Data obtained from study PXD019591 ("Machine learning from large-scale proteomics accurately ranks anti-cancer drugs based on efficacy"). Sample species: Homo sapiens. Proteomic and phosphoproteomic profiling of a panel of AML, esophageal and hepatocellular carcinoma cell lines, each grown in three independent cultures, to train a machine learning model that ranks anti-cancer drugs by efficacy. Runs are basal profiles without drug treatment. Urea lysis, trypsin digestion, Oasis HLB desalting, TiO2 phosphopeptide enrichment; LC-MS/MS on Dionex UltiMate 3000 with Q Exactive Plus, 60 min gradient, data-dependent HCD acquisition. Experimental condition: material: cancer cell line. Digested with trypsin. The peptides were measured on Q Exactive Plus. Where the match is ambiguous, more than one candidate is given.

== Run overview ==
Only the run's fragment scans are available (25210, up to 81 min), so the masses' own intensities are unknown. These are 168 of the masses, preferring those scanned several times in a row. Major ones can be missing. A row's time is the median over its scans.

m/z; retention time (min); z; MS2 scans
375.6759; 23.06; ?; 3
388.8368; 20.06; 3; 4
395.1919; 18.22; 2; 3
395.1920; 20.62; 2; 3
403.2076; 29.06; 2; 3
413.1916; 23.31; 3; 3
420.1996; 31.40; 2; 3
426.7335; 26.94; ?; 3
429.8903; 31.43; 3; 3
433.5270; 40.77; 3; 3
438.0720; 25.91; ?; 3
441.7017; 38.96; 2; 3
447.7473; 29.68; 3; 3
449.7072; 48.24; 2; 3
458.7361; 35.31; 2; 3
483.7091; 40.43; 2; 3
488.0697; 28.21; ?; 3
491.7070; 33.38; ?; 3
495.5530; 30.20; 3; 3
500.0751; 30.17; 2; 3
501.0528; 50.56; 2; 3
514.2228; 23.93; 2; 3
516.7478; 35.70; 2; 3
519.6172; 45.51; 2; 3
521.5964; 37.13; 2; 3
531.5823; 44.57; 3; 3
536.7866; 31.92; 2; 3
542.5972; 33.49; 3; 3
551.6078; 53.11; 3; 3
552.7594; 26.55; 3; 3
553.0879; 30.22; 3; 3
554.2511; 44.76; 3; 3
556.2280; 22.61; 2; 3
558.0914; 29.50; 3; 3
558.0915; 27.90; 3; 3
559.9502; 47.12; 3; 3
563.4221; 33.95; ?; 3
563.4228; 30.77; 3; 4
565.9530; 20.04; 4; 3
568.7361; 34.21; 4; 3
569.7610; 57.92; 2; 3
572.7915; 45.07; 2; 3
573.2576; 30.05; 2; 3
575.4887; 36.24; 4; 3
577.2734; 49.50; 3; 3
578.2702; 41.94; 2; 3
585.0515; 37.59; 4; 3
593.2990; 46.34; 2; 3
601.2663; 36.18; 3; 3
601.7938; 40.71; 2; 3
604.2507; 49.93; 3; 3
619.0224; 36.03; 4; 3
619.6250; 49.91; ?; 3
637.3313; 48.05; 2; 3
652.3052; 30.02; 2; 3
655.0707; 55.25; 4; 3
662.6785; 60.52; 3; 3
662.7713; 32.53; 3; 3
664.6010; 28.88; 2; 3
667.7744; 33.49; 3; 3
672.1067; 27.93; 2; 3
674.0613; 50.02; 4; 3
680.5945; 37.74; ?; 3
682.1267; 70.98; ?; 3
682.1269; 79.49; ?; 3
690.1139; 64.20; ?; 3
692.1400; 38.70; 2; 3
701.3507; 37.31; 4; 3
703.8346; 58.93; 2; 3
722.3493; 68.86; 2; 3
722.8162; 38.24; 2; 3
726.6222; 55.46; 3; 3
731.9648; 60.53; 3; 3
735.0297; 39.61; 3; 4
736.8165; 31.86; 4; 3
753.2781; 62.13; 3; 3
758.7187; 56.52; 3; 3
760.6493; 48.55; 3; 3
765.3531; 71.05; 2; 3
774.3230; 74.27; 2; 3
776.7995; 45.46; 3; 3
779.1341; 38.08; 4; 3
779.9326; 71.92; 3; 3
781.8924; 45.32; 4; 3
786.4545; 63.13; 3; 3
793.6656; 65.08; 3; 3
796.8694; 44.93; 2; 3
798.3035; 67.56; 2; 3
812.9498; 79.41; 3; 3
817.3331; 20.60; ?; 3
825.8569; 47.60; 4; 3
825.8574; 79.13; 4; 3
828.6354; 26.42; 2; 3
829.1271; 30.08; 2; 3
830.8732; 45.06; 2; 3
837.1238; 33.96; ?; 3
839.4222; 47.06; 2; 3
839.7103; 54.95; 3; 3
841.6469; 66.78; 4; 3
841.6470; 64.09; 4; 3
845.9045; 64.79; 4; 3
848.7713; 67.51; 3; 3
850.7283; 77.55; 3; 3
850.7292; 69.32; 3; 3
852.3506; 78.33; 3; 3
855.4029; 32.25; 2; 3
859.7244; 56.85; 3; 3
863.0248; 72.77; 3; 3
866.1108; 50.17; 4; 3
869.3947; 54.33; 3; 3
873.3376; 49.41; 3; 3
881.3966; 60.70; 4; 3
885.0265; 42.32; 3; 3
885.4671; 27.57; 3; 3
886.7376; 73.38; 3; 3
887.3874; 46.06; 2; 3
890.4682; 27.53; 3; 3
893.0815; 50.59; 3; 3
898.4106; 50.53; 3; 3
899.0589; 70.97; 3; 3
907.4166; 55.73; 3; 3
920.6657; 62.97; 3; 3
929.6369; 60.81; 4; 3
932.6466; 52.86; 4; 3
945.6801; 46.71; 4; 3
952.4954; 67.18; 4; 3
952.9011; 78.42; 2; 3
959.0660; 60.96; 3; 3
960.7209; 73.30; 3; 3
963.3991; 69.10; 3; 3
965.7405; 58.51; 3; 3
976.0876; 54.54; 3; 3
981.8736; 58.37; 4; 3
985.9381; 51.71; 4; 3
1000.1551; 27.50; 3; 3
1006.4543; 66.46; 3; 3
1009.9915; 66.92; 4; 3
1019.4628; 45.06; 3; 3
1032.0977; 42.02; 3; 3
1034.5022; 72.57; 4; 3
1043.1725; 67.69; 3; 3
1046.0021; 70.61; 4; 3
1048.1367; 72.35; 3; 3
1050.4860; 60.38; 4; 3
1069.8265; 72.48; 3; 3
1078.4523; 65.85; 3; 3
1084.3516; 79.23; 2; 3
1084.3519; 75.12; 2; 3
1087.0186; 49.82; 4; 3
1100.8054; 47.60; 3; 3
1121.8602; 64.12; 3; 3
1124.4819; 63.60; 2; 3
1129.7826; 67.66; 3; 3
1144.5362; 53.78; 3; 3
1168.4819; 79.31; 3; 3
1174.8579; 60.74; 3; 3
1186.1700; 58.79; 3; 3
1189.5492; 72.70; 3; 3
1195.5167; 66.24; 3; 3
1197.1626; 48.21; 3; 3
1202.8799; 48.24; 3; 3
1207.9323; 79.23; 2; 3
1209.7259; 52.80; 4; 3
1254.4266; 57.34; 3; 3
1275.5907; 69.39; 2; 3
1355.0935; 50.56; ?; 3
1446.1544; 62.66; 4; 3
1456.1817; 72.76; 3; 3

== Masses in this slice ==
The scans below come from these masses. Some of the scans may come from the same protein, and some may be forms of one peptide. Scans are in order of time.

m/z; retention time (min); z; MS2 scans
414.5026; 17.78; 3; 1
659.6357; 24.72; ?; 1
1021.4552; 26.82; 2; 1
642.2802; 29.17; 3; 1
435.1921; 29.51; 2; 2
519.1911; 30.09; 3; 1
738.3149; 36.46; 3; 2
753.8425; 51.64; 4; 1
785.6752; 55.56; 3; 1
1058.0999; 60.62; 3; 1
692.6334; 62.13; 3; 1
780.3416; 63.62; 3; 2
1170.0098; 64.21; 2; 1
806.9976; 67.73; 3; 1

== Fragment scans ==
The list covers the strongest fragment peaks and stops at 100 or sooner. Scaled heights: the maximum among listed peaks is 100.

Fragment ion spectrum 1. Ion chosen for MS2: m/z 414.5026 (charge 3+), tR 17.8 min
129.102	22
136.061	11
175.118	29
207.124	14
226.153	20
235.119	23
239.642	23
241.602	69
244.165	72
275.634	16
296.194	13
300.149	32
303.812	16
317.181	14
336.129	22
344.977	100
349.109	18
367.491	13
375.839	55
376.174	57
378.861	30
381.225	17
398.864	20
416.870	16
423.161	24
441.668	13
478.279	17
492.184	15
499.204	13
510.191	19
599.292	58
Identified fragments: y2 +PK (244.165) | y3 +H (381.225) | y4 +P (478.279) | y4++ (239.642) | b3 +(pyro)-QSH (336.129) | b4 +S (423.161) | b5 +S (510.191) | y1-H2O (129.102) | y2-H2O (226.153) | b5-H2O (492.184) | b10-H3PO4++ (499.204)
Possible identities: {"(pyro)-QSHSSSS(ph)PHPK": "likely", "(pyro)-QSHSSS(ph)SPHPK": "long shot", "(pyro)-QSHSS(ph)SSPHPK": "long shot"}
Positional isomers that this scan does not fully resolve.
Protein: Serine/arginine repetitive matrix protein 2 (SRRM2, Q9UQ35)

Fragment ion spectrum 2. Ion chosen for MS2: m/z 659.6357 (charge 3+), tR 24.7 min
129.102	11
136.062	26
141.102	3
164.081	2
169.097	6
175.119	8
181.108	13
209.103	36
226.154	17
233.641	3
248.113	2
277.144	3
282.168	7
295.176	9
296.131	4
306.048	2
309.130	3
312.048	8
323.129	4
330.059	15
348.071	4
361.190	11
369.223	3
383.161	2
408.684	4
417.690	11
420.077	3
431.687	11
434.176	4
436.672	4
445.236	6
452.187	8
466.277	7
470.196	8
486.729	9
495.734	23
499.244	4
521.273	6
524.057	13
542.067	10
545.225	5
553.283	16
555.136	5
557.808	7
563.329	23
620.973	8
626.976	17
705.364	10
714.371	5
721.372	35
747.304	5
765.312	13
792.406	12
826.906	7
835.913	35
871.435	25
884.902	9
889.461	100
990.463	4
Identified fragments: y1 +R (175.119) | y5 (553.283) | y5++ (277.144) | y7 +PA (721.372) | y7++ (361.190) | y8 +A (792.406) | y9 +P (889.461) | y9++ (445.236) | y11++ +PK (557.808) | y17++ (884.902) | b2 +HA (209.103) | b3 +S (296.131) | b5 +SS (470.196) | y14-H3PO4++ (705.364) | y17-H3PO4++ (835.913) | y18-H3PO4++ (871.435) | b5-H2O (452.187) | b8-H3PO4 (765.312) | b9-H3PO4++ (431.687) | b10-H3PO4 (990.463) | b10-H3PO4++ (495.734) | a2 (181.108) | precursor-H3PO4+++ (626.976) | int. PA-CO (141.102) | int. PA (169.097) | int. PK (226.154)
Possible identities: {"HASSSPES(ph)PKPAPAPGSHR": "likely", "HASSS(ph)PESPKPAPAPGSHR": "long shot"}
Positional isomers that this scan does not fully resolve.
Protein: Serine/arginine repetitive matrix protein 2 (SRRM2, Q9UQ35)

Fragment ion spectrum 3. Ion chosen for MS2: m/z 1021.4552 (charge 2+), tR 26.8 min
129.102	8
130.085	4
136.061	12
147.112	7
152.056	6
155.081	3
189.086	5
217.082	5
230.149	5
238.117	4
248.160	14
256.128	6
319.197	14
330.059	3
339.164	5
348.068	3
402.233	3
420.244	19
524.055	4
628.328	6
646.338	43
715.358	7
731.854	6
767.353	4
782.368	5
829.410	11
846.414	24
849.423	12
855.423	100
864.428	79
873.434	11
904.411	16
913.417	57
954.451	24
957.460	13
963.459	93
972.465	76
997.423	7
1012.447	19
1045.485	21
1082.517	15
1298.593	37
Identified fragments: y1 +K (147.112) | y2 +T (248.160) | y3 +A (319.197) | y4 +T (420.244) | y6 +PE (646.338) | y9 +PSS(ph) (997.423) | y17++ (913.417) | b2 +SE (217.082) | b10 (1045.485) | y1-H2O (129.102) | y1-NH3 (130.085) | y2-H2O (230.149) | y4-H2O (402.233) | y6-H2O (628.328) | y7-H3PO4 (715.358) | y17-H3PO4++ (864.428) | y17-H2O++ (904.411) | b13-H3PO4 (1298.593) | a2 (189.086) | precursor-H3PO4++ (972.465) | precursor-H2O++ (1012.447) | int. PG (155.081) | int. PGT-H2O (238.117) | int. PGT (256.128)
Possible identities: {"SEPGTTSTQRPSS(ph)PETATK": "very likely"}
Protein: Serine/arginine repetitive matrix protein 2 (SRRM2, Q9UQ35)

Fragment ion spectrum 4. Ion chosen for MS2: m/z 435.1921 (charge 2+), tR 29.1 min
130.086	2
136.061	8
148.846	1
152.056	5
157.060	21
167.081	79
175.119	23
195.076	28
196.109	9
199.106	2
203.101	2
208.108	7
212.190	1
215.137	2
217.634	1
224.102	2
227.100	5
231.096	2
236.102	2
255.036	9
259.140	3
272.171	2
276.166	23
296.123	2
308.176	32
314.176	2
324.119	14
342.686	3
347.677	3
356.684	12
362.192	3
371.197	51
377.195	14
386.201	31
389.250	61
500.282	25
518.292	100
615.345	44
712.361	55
Identified fragments: y1 +R (175.119) | y2 +T (276.166) | y3 +L (389.250) | y4 +E (518.292) | y5 +P (615.345) | y5++ (308.176) | b2 +SS(ph) (255.036) | y2-NH3 (259.140) | y4-H2O (500.282) | y6-H3PO4++ (342.686) | b2-H3PO4 (157.060) | precursor-H3PO4++ (386.201) | int. PE-CO (199.106) | int. LT (215.137) | int. PE (227.100)
Possible identities: {"SS(ph)PELTR": "very likely"}
Protein: Serine/arginine repetitive matrix protein 2 (SRRM2, Q9UQ35)

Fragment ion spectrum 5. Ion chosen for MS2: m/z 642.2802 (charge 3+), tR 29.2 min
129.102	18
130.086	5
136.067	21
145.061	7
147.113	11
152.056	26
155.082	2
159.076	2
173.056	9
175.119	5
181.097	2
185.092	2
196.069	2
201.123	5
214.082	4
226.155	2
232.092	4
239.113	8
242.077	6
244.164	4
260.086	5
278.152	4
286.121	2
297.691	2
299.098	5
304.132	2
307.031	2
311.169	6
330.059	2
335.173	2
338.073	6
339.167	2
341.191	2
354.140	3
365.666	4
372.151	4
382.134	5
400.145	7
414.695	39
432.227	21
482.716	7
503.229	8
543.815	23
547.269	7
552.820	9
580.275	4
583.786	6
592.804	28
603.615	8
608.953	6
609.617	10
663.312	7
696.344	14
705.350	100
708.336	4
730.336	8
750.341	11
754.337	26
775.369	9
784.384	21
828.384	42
Identified fragments: y1 +K (147.113) | y2 +M (278.152) | y3 +G (335.173) | y4 +P (432.227) | y7 +GSS (663.312) | y8 +S (750.341) | y14++ (754.337) | b2 +DG (173.056) | b3 +S (260.086) | y1-H2O (129.102) | y1-NH3 (130.086) | y14-H3PO4++ (705.350) | y16-H3PO4++ (784.384) | b3-H2O (242.077) | b4-H2O (299.098) | b5-H2O (400.145) | b10-H3PO4++ (482.716) | a2 (145.061) | a3 (232.092) | precursor-H3PO4+++ (609.617) | int. PG (155.082) | int. GT (159.076) | int. PS (185.092) | int. LS (201.123) | int. PGM (286.121) | int. PSR (341.191)
Possible identities: {"DGSGTPSRHS(ph)LSGSSPGMK": "likely", "DGSGTPS(ph)RHSLSGSSPGMK": "long shot"}
Positional isomers that this scan does not fully resolve.
Protein: Serine/arginine repetitive matrix protein 2 (SRRM2, Q9UQ35)

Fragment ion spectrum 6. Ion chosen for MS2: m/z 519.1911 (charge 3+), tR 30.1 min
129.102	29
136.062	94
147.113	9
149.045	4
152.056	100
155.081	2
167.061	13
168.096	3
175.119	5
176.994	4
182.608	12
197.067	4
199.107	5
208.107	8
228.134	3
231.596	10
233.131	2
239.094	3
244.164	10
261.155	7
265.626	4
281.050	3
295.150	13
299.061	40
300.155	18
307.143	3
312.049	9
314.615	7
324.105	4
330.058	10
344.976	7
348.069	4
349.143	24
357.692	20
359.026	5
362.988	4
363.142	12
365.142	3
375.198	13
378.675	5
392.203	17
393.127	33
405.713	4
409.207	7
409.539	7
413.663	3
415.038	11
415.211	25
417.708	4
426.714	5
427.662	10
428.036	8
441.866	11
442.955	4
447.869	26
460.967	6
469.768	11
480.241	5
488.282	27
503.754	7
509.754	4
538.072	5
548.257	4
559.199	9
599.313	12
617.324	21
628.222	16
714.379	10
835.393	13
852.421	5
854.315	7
Identified fragments: y1 +K (147.113) | y2 +N (261.155) | y3 +N (375.198) | y4 +L (488.282) | y5 +E (617.324) | y6 +P (714.379) | y6++ (357.692) | b2 +S(ph)R (324.105) | y1-H2O (129.102) | y5-H2O (599.313) | y7-H3PO4++ (392.203) | b3-H3PO4 (393.127) | b3-H3PO4++ (197.067)
Possible identities: {"S(ph)RS(ph)PSS(ph)PELNNK": "very likely"}
Protein: Serine/arginine repetitive matrix protein 2 (SRRM2, Q9UQ35)

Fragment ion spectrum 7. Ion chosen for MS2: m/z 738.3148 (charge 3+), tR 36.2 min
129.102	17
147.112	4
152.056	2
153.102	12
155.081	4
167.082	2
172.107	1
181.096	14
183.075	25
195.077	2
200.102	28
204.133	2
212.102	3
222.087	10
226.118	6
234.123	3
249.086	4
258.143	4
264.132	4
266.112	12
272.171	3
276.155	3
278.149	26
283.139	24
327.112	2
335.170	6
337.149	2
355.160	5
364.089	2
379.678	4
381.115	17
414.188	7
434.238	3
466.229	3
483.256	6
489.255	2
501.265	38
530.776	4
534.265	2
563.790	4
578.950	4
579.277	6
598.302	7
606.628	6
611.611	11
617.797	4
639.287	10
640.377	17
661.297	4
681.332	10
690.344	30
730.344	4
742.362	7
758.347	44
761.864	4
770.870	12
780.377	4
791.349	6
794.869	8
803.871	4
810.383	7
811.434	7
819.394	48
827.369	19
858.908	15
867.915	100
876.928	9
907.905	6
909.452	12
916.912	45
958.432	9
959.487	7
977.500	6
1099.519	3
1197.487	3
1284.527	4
Identified fragments: y1 +K (147.112) | y2 +E (276.155) | y4 +PQ (501.265) | y5 +C(cam) (661.297) | y6 +P (758.347) | y6++ (379.678) | y10 (1197.487) | y11 +S (1284.527) | y14++ +PSL (791.349) | y17++ +PPG (916.912) | y17+++ (611.611) | b2 +AQ (200.102) | b3 +T(ph) (381.115) | y1-H2O (129.102) | y2-H2O (258.143) | y4-H2O (483.256) | y7-H3PO4 (827.369) | y7-H3PO4++ (414.188) | y10-H3PO4 (1099.519) | y14-H3PO4++ (742.362) | y15-H3PO4++ (770.870) | y16-H3PO4++ (819.394) | y17-H2O++ (907.905) | y18-H3PO4++ (958.432) | b2-NH3 (183.075) | b3-H3PO4 (283.139) | b3-NH3 (364.089) | b6-H3PO4 (534.265) | a2 (172.107) | int. PG (155.081) | int. PQ (226.118) | int. PQE-H2O (337.149) | int. PQE (355.160)
Possible identities: {"AQT(ph)PPGPSLSGSKS(ph)PC(cam)PQEK": "near certain"}
Protein: Serine/arginine repetitive matrix protein 2 (SRRM2, Q9UQ35)

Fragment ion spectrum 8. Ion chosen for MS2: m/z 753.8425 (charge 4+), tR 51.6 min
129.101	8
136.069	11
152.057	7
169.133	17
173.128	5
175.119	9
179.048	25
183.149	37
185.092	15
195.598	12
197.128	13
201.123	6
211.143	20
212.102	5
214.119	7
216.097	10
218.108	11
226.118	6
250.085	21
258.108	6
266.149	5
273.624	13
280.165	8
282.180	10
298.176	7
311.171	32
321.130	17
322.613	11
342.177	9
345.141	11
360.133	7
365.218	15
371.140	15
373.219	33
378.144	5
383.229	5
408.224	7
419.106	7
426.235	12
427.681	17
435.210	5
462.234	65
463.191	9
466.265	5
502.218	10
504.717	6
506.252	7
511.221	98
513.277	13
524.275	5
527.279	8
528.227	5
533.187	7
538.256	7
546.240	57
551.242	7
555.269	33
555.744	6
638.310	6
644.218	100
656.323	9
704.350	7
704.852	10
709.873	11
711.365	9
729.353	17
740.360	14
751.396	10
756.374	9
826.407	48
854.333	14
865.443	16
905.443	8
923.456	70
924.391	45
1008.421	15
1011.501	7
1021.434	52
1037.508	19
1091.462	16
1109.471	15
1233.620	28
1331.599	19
Identified fragments: y1 +R (175.119) | y3 +PT (373.219) | y9 (1021.434) | y9++ (511.221) | y12 +PVN (1331.599) | b4 (419.106) | b6 +PQ (644.218) | b6++ (322.613) | b7++ +P (371.140) | b8++ +L (427.681) | y5-H3PO4 (513.277) | y8-H3PO4 (826.407) | y9-H3PO4 (923.456) | y9-H3PO4++ (462.234) | y9-H2O++ (502.218) | y10-H3PO4 (1037.508) | y12-H3PO4 (1233.620) | b4-H3PO4 (321.130) | b6-H3PO4 (546.240) | b6-H3PO4++ (273.624) | b8-H3PO4 (756.374) | b10-H2O (1008.421) | b10-H2O++ (504.717) | b11-H2O (1109.471) | precursor-H3PO4++++ (729.353) | int. PV-CO (169.133) | int. LS-CO (173.128) | int. PL-CO (183.149) | int. PS (185.092) | int. PV (197.128) | int. LS (201.123) | int. PL (211.143) | int. NP (212.102) | int. VN (214.119) | int. SQ (216.097) | int. PQ (226.118) | int. QE (258.108) | int. PLS-H2O (280.165) | int. PLA (282.180) | int. PLS (298.176) | int. PVN (311.171) | int. SQE (345.141) | int. PLAT (383.229) | int. PVNP (408.224) | int. PLSQ (426.235)
Possible identities: {"HGGS(ph)PQPLATTPLSQEPVNPPSEAS(ph)PTR": "very likely"}
Protein: Serine/arginine repetitive matrix protein 2 (SRRM2, Q9UQ35)

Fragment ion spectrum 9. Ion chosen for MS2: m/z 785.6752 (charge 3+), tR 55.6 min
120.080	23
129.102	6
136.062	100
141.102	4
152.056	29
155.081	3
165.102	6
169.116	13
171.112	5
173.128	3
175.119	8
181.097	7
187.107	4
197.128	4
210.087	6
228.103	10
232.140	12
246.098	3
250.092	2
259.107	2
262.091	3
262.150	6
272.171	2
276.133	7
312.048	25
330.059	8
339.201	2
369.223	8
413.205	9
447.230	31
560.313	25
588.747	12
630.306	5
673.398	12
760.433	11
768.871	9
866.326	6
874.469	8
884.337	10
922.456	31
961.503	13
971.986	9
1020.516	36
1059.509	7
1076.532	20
Identified fragments: y1 +R (175.119) | y2 +S (262.150) | y4 +GQ (447.230) | y5 +L (560.313) | y6 +L (673.398) | y7 +S (760.433) | y8 +N (874.469) | y9 +S (961.503) | y10 +D (1076.532) | b2 +FQ (276.133) | y10-NH3 (1059.509) | y12-NH3++ (630.306) | b2-NH3 (259.107) | b8-H3PO4 (884.337) | int. PTVD (413.205) | imm(F) (120.080)
Possible identities: {"FQSDSSS(ph)YPTVDSNSLLGQSR": "long shot", "FQS(ph)DSSSYPTVDSNSLLGQSR": "long shot", "FQSDS(ph)SSYPTVDSNSLLGQSR": "long shot", "FQSDSS(ph)SYPTVDSNSLLGQSR": "long shot"}
Positional isomers that this scan does not fully resolve.
Protein: Serine/arginine repetitive matrix protein 2 (SRRM2, Q9UQ35)

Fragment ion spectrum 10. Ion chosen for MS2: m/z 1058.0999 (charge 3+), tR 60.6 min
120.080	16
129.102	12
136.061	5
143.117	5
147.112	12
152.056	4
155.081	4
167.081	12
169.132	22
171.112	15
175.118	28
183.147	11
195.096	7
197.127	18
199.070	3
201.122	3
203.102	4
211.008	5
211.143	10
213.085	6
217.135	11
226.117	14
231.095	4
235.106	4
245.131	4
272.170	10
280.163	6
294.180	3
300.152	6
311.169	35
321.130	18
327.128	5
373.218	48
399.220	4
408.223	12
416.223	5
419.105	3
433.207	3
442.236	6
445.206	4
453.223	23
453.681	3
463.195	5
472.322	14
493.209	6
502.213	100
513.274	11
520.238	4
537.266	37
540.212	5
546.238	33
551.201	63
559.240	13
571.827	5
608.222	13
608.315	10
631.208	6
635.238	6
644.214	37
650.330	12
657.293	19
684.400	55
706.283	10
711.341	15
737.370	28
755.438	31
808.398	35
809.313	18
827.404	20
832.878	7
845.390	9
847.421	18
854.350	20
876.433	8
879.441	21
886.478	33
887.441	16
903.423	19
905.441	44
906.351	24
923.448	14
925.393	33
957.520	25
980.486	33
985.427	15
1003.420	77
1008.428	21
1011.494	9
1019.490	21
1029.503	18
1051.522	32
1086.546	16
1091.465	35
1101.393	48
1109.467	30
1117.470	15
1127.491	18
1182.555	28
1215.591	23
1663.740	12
Against scan 8, this peptide measures about 159.94 Da heavier. Shared peaks include scan 8's b4, b6, y1 and y3.
Identified fragments: y1 +R (175.118) | y3 +PT (373.218) | y4 +S(ph) (540.212) | y9 (1101.393) | y9++ (551.201) | y10++ +N (608.222) | y12++ +PV (706.283) | b4 (419.105) | b6 +PQ (644.214) | b8 +PL (854.350) | b9 +A (925.393) | b9++ (463.195) | b11 +TT (1127.491) | y4-H3PO4 (442.236) | y5-H3PO4 (513.274) | y7-H3PO4 (809.313) | y9-H3PO4 (1003.420) | y9-H3PO4++ (502.213) | y10-H3PO4 (1117.470) | y12-H3PO4++ (657.293) | b4-H3PO4 (321.130) | b6-H3PO4 (546.238) | b9-H3PO4 (827.404) | b10-H2O (1008.428) | b11-H3PO4 (1029.503) | b11-H2O (1109.467) | b16-H3PO4 (1663.740) | int. PV-CO (169.132) | int. PL-CO (183.147) | int. PV (197.127) | int. TT (203.102) | int. PL (211.143) | int. PQ (226.117) | int. TTP (300.152) | int. PVN (311.169) | int. PVNP (408.223) | int. PLS(ph)QE (635.238)
Possible identities: {"HGGS(ph)PQPLATTPLS(ph)QEPVNPPS(ph)EAS(ph)PTR": "very likely"}
Protein: Serine/arginine repetitive matrix protein 2 (SRRM2, Q9UQ35)

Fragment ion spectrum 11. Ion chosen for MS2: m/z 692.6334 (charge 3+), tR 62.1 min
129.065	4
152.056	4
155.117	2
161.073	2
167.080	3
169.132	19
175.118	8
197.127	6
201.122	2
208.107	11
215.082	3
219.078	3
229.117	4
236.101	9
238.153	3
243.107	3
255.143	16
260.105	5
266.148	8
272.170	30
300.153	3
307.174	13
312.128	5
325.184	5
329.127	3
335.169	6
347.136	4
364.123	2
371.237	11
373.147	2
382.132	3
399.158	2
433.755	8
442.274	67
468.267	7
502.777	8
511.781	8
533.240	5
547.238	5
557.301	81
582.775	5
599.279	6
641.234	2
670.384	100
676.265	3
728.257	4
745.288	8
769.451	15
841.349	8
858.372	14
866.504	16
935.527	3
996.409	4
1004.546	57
Identified fragments: y1 +R (175.118) | y2 +P (272.170) | y3 +V (371.237) | y4 +A (442.274) | y5 +D (557.301) | y6 +L (670.384) | y7 +V (769.451) | y8 +P (866.504) | y8++ (433.755) | b2 +AG (129.065) | b3 +M (260.105) | b4 +S (347.136) | b7 +SNQ (676.265) | y2-NH3 (255.143) | y9-H3PO4 (935.527) | y9-H3PO4++ (468.267) | y10-H3PO4++ (511.781) | b4-H2O (329.127) | b8-H3PO4 (745.288) | b9-H3PO4 (858.372) | int. PV-CO (169.132) | int. PV (197.127) | int. IS (201.122) | int. MS (219.078) | int. LD (229.117) | int. NQ (243.107) | int. LDA (300.153) | int. S(ph)PV (364.123)
Possible identities: {"AGMSSNQS(ph)ISS(ph)PVLDAVPR": "very likely", "AGMSS(ph)NQSISS(ph)PVLDAVPR": "long shot"}
Positional isomers that this scan does not fully resolve.
Protein: Serine/arginine repetitive matrix protein 2 (SRRM2, Q9UQ35)

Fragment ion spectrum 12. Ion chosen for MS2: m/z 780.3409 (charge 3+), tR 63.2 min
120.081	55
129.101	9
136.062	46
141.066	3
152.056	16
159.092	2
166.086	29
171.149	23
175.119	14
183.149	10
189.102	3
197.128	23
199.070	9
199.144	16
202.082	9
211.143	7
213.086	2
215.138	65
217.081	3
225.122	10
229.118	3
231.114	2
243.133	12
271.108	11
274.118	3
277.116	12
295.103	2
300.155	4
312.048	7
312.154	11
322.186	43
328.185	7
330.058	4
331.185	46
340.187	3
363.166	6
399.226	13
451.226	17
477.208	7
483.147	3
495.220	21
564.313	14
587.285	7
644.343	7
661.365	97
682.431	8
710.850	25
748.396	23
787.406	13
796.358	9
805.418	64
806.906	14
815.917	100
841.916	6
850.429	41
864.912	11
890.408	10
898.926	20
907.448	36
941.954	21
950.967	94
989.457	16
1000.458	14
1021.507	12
Identified fragments: y1 +R (175.119) | y2 +F (322.186) | y3 +E (451.226) | y4 +L (564.313) | y5 +P (661.365) | y5++ (331.185) | y6 +S (748.396) | y7 +G (805.418) | y14++ (864.912) | b2 +EL (243.133) | y5-NH3 (644.343) | y7-H2O (787.406) | y9-H3PO4 (1021.507) | y12-H3PO4++ (710.850) | y14-H3PO4++ (815.917) | b2-H2O (225.122) | b3-H2O (312.154) | a2 (215.138) | int. PL-CO (183.149) | int. SN (202.082) | int. PL (211.143) | int. EF (277.116) | int. PLE (340.187) | imm(F) (120.081)
Possible identities: {"ELSNS(ph)PLRENS(ph)FGSPLEFR": "likely", "ELS(ph)NSPLRENS(ph)FGSPLEFR": "long shot"}
Positional isomers that this scan does not fully resolve.
Protein: Serine/arginine repetitive matrix protein 2 (SRRM2, Q9UQ35)

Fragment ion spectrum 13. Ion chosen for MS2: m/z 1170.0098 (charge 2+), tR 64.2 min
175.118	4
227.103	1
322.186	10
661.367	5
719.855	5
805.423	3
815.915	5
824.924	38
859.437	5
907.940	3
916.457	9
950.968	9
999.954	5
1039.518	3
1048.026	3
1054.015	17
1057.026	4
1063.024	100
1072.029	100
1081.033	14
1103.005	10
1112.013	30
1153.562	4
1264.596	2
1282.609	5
Identified fragments: y1 +R (175.118) | y2 +F (322.186) | y5 +PLE (661.367) | y7 +GS (805.423) | y9 +SF (1039.518) | y10 +N (1153.562) | y11 +E (1282.609) | y12++ +R (719.855) | y14++ +PL (824.924) | y11-H2O (1264.596) | y14-H2O++ (815.915) | y15-H3PO4++ (859.437) | y16-H3PO4++ (916.457) | y17-H3PO4++ (999.954)
Possible identities: {"ELS(ph)NS(ph)PLRENSFGSPLEFR": "near certain"}
Protein: Serine/arginine repetitive matrix protein 2 (SRRM2, Q9UQ35)

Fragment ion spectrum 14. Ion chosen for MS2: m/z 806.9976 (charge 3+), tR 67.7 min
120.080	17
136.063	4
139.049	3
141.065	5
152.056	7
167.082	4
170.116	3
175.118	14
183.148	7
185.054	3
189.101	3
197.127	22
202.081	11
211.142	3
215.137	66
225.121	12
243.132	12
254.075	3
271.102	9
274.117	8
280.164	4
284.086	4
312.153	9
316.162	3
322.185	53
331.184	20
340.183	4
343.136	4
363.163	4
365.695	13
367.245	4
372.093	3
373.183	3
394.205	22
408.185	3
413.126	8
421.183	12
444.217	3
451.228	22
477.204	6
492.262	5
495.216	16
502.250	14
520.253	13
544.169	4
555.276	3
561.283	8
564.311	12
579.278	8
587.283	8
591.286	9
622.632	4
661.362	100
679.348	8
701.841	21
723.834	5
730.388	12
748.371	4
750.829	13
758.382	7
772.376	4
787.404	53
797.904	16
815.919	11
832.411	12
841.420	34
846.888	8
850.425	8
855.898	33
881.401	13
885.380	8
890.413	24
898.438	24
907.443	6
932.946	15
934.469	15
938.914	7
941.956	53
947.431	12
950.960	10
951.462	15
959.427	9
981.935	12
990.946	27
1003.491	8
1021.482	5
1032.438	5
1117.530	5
Against scan 13, this peptide measures about 79.97 Da heavier. The peaks in common include that scan's y1, y2 and y5. Shifted by that mass: that scan's y7 to 885.380.
Identified fragments: y1 +R (175.118) | y2 +F (322.185) | y3 +E (451.228) | y4 +L (564.311) | y5 +P (661.362) | y5++ (331.184) | y7 +GS(ph) (885.380) | b2 +EL (243.132) | y6-H3PO4 (730.388) | y6-H3PO4++ (365.695) | y7-H3PO4 (787.404) | y7-H3PO4++ (394.205) | y8-H3PO4 (934.469) | y12-H3PO4++ (750.829) | y14-H3PO4++ (855.898) | b2-H2O (225.121) | b3-H2O (312.153) | b8-H2O (959.427) | a2 (215.137) | int. PL-CO (183.148) | int. SN (202.081) | int. PL (211.142) | int. PLE (340.183) | int. PLR (367.245) | int. S(ph)FG (372.093) | imm(F) (120.080)
Possible identities: {"ELSNS(ph)PLRENS(ph)FGS(ph)PLEFR": "likely", "ELS(ph)NSPLRENS(ph)FGS(ph)PLEFR": "long shot", "ELS(ph)NS(ph)PLRENSFGS(ph)PLEFR": "long shot"}
Positional isomers that this scan does not fully resolve.
Protein: Serine/arginine repetitive matrix protein 2 (SRRM2, Q9UQ35)

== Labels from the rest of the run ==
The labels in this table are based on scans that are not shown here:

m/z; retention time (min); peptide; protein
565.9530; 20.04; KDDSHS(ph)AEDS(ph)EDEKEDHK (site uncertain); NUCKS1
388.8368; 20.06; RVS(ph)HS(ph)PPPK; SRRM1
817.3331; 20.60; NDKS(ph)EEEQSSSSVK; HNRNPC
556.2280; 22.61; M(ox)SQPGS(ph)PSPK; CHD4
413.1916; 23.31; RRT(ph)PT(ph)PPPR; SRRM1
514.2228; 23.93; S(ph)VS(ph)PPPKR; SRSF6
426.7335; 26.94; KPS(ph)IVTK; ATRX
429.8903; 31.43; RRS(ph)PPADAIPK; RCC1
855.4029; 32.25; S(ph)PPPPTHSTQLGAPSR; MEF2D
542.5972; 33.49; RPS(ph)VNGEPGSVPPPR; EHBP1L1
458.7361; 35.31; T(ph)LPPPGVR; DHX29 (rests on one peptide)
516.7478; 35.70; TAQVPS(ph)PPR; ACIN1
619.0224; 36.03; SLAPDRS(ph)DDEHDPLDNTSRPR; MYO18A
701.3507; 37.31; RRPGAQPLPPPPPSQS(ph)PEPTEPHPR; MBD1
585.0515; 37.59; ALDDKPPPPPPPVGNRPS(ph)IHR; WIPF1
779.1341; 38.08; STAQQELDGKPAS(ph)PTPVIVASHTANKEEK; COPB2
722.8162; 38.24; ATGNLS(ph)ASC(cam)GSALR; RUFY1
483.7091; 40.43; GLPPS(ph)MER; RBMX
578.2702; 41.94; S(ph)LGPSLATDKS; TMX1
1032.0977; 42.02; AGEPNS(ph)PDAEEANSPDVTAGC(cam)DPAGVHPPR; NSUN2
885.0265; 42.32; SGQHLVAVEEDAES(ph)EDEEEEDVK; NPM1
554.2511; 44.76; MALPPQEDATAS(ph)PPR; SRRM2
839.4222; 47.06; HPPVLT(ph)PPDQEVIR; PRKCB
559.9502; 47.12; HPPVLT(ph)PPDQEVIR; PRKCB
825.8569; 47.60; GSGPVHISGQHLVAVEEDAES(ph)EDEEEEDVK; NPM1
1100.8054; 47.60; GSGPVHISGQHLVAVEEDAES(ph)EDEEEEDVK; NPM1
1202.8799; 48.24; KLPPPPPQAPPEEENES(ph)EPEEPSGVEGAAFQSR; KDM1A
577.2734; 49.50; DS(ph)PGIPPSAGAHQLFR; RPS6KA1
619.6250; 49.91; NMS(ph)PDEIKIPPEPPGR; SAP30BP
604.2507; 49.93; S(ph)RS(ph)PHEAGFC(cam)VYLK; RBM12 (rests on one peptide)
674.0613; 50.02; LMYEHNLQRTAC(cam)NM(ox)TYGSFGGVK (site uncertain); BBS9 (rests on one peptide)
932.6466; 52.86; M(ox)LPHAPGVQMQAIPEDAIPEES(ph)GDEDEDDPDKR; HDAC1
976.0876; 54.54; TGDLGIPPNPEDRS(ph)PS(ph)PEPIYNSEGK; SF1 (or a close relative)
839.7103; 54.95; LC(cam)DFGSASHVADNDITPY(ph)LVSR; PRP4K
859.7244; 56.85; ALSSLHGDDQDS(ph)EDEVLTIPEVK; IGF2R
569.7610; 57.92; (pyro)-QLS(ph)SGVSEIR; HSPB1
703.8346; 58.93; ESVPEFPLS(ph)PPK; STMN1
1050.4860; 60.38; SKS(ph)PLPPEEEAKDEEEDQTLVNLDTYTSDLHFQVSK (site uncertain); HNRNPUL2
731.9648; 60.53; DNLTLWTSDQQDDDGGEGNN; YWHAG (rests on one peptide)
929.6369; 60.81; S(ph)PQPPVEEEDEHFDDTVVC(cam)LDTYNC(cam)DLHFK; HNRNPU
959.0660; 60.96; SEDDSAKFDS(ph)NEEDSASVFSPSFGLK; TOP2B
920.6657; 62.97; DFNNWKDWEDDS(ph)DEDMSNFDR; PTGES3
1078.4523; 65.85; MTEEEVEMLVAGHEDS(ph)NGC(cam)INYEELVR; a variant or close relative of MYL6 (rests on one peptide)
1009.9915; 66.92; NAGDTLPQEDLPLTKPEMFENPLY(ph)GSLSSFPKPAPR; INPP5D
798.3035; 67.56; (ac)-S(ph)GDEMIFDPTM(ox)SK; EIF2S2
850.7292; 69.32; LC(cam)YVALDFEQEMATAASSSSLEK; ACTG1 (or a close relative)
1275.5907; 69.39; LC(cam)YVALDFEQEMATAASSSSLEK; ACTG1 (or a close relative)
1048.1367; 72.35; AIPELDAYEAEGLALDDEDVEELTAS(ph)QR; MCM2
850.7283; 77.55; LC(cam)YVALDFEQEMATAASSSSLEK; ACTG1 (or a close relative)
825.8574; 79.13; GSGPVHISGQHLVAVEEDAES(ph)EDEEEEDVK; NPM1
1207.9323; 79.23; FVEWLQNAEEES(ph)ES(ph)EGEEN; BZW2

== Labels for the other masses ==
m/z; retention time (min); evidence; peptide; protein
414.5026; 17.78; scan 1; (pyro)-QSHSSSS(ph)PHPK (site uncertain); SRRM2
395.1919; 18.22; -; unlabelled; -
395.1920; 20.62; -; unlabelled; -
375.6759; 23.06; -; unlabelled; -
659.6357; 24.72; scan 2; HASSSPES(ph)PKPAPAPGSHR (site uncertain); SRRM2
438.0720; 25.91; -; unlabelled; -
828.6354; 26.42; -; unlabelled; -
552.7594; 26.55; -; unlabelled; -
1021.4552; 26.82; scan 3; SEPGTTSTQRPSS(ph)PETATK; SRRM2
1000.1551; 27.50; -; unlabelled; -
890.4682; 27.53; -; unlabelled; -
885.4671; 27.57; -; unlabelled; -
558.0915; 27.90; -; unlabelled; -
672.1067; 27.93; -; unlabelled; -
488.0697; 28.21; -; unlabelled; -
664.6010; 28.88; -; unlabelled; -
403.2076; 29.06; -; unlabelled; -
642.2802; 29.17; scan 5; DGSGTPSRHS(ph)LSGSSPGMK (site uncertain); SRRM2
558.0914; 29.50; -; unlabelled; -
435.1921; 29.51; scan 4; SS(ph)PELTR; SRRM2
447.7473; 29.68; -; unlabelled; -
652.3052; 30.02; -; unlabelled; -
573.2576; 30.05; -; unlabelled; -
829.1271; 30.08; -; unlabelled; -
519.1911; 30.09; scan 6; S(ph)RS(ph)PSS(ph)PELNNK; SRRM2
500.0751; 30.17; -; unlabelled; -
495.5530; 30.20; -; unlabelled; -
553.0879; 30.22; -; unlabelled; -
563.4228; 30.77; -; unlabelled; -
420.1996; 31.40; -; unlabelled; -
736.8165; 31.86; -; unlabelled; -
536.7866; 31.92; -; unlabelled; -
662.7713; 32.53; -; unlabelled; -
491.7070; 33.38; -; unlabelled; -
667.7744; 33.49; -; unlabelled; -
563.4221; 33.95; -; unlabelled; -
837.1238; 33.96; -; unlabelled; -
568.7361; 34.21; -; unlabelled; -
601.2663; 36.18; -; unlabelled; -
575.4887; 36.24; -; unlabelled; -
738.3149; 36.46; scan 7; AQT(ph)PPGPSLSGSKS(ph)PC(cam)PQEK; SRRM2
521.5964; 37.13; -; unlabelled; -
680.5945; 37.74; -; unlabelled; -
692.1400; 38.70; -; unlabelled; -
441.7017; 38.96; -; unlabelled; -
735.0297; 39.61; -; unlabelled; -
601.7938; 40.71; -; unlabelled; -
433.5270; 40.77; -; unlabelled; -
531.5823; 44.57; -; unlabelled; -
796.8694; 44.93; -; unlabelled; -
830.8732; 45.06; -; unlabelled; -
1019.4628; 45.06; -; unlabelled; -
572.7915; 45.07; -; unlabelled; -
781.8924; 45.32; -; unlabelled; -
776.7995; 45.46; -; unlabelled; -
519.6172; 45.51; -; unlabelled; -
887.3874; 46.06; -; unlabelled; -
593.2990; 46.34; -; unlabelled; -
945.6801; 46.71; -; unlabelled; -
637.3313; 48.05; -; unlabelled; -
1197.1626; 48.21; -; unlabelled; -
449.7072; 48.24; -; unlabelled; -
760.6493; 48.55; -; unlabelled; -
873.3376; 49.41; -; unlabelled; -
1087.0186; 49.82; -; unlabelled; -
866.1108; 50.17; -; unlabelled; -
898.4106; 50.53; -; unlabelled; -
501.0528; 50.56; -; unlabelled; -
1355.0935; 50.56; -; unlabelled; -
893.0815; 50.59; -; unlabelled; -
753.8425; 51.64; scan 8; HGGS(ph)PQPLATTPLSQEPVNPPSEAS(ph)PTR; SRRM2
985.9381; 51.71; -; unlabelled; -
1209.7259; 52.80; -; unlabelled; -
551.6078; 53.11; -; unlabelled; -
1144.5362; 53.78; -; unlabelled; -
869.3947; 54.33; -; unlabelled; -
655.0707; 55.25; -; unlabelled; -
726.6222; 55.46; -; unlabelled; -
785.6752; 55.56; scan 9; FQSDSSS(ph)YPTVDSNSLLGQSR (site uncertain); SRRM2
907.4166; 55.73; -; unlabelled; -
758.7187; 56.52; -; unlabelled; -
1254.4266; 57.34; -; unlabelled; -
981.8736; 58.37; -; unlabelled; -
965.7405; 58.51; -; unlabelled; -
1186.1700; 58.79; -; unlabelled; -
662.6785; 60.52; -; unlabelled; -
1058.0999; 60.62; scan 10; HGGS(ph)PQPLATTPLS(ph)QEPVNPPS(ph)EAS(ph)PTR; SRRM2
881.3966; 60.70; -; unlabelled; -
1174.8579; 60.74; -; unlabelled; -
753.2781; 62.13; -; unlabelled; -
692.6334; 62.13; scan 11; AGMSSNQS(ph)ISS(ph)PVLDAVPR (site uncertain); SRRM2
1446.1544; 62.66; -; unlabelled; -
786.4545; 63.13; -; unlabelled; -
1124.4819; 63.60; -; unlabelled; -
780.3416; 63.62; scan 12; ELSNS(ph)PLRENS(ph)FGSPLEFR (site uncertain); SRRM2
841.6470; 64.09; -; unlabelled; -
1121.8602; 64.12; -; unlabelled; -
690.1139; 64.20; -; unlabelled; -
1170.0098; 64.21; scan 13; ELS(ph)NS(ph)PLRENSFGSPLEFR; SRRM2
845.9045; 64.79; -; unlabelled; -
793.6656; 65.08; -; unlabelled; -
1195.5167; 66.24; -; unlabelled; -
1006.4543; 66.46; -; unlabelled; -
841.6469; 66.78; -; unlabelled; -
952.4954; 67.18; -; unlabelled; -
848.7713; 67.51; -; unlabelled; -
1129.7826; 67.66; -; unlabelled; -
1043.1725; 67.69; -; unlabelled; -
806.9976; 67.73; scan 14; ELSNS(ph)PLRENS(ph)FGS(ph)PLEFR (site uncertain); SRRM2
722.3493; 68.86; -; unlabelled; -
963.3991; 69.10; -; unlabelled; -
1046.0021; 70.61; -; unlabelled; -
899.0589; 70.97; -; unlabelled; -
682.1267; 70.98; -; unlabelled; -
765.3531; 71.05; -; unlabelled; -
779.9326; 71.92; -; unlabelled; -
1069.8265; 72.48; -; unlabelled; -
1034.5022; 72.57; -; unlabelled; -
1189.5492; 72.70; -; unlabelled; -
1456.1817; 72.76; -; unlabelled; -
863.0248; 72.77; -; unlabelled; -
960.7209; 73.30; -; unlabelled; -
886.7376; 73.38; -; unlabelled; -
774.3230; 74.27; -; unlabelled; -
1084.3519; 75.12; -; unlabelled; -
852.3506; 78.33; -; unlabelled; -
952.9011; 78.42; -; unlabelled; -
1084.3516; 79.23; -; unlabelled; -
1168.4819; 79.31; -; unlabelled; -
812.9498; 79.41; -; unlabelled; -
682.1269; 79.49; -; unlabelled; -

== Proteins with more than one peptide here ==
- Scans 1, 2, 3, 4, 5, 6, 7, 8, 9, 10, 11, 12, 13 and 14: 11 peptides of Serine/arginine repetitive matrix protein 2 (SRRM2, Q9UQ35). These scans cover residues 311-329, 374-401, 433-451, 833-843, 1001-1020, 1138-1158, 1316-1334, 1394-1412, 1449-1467, 1497-1508 and 1693-1699 of its 2752 residues.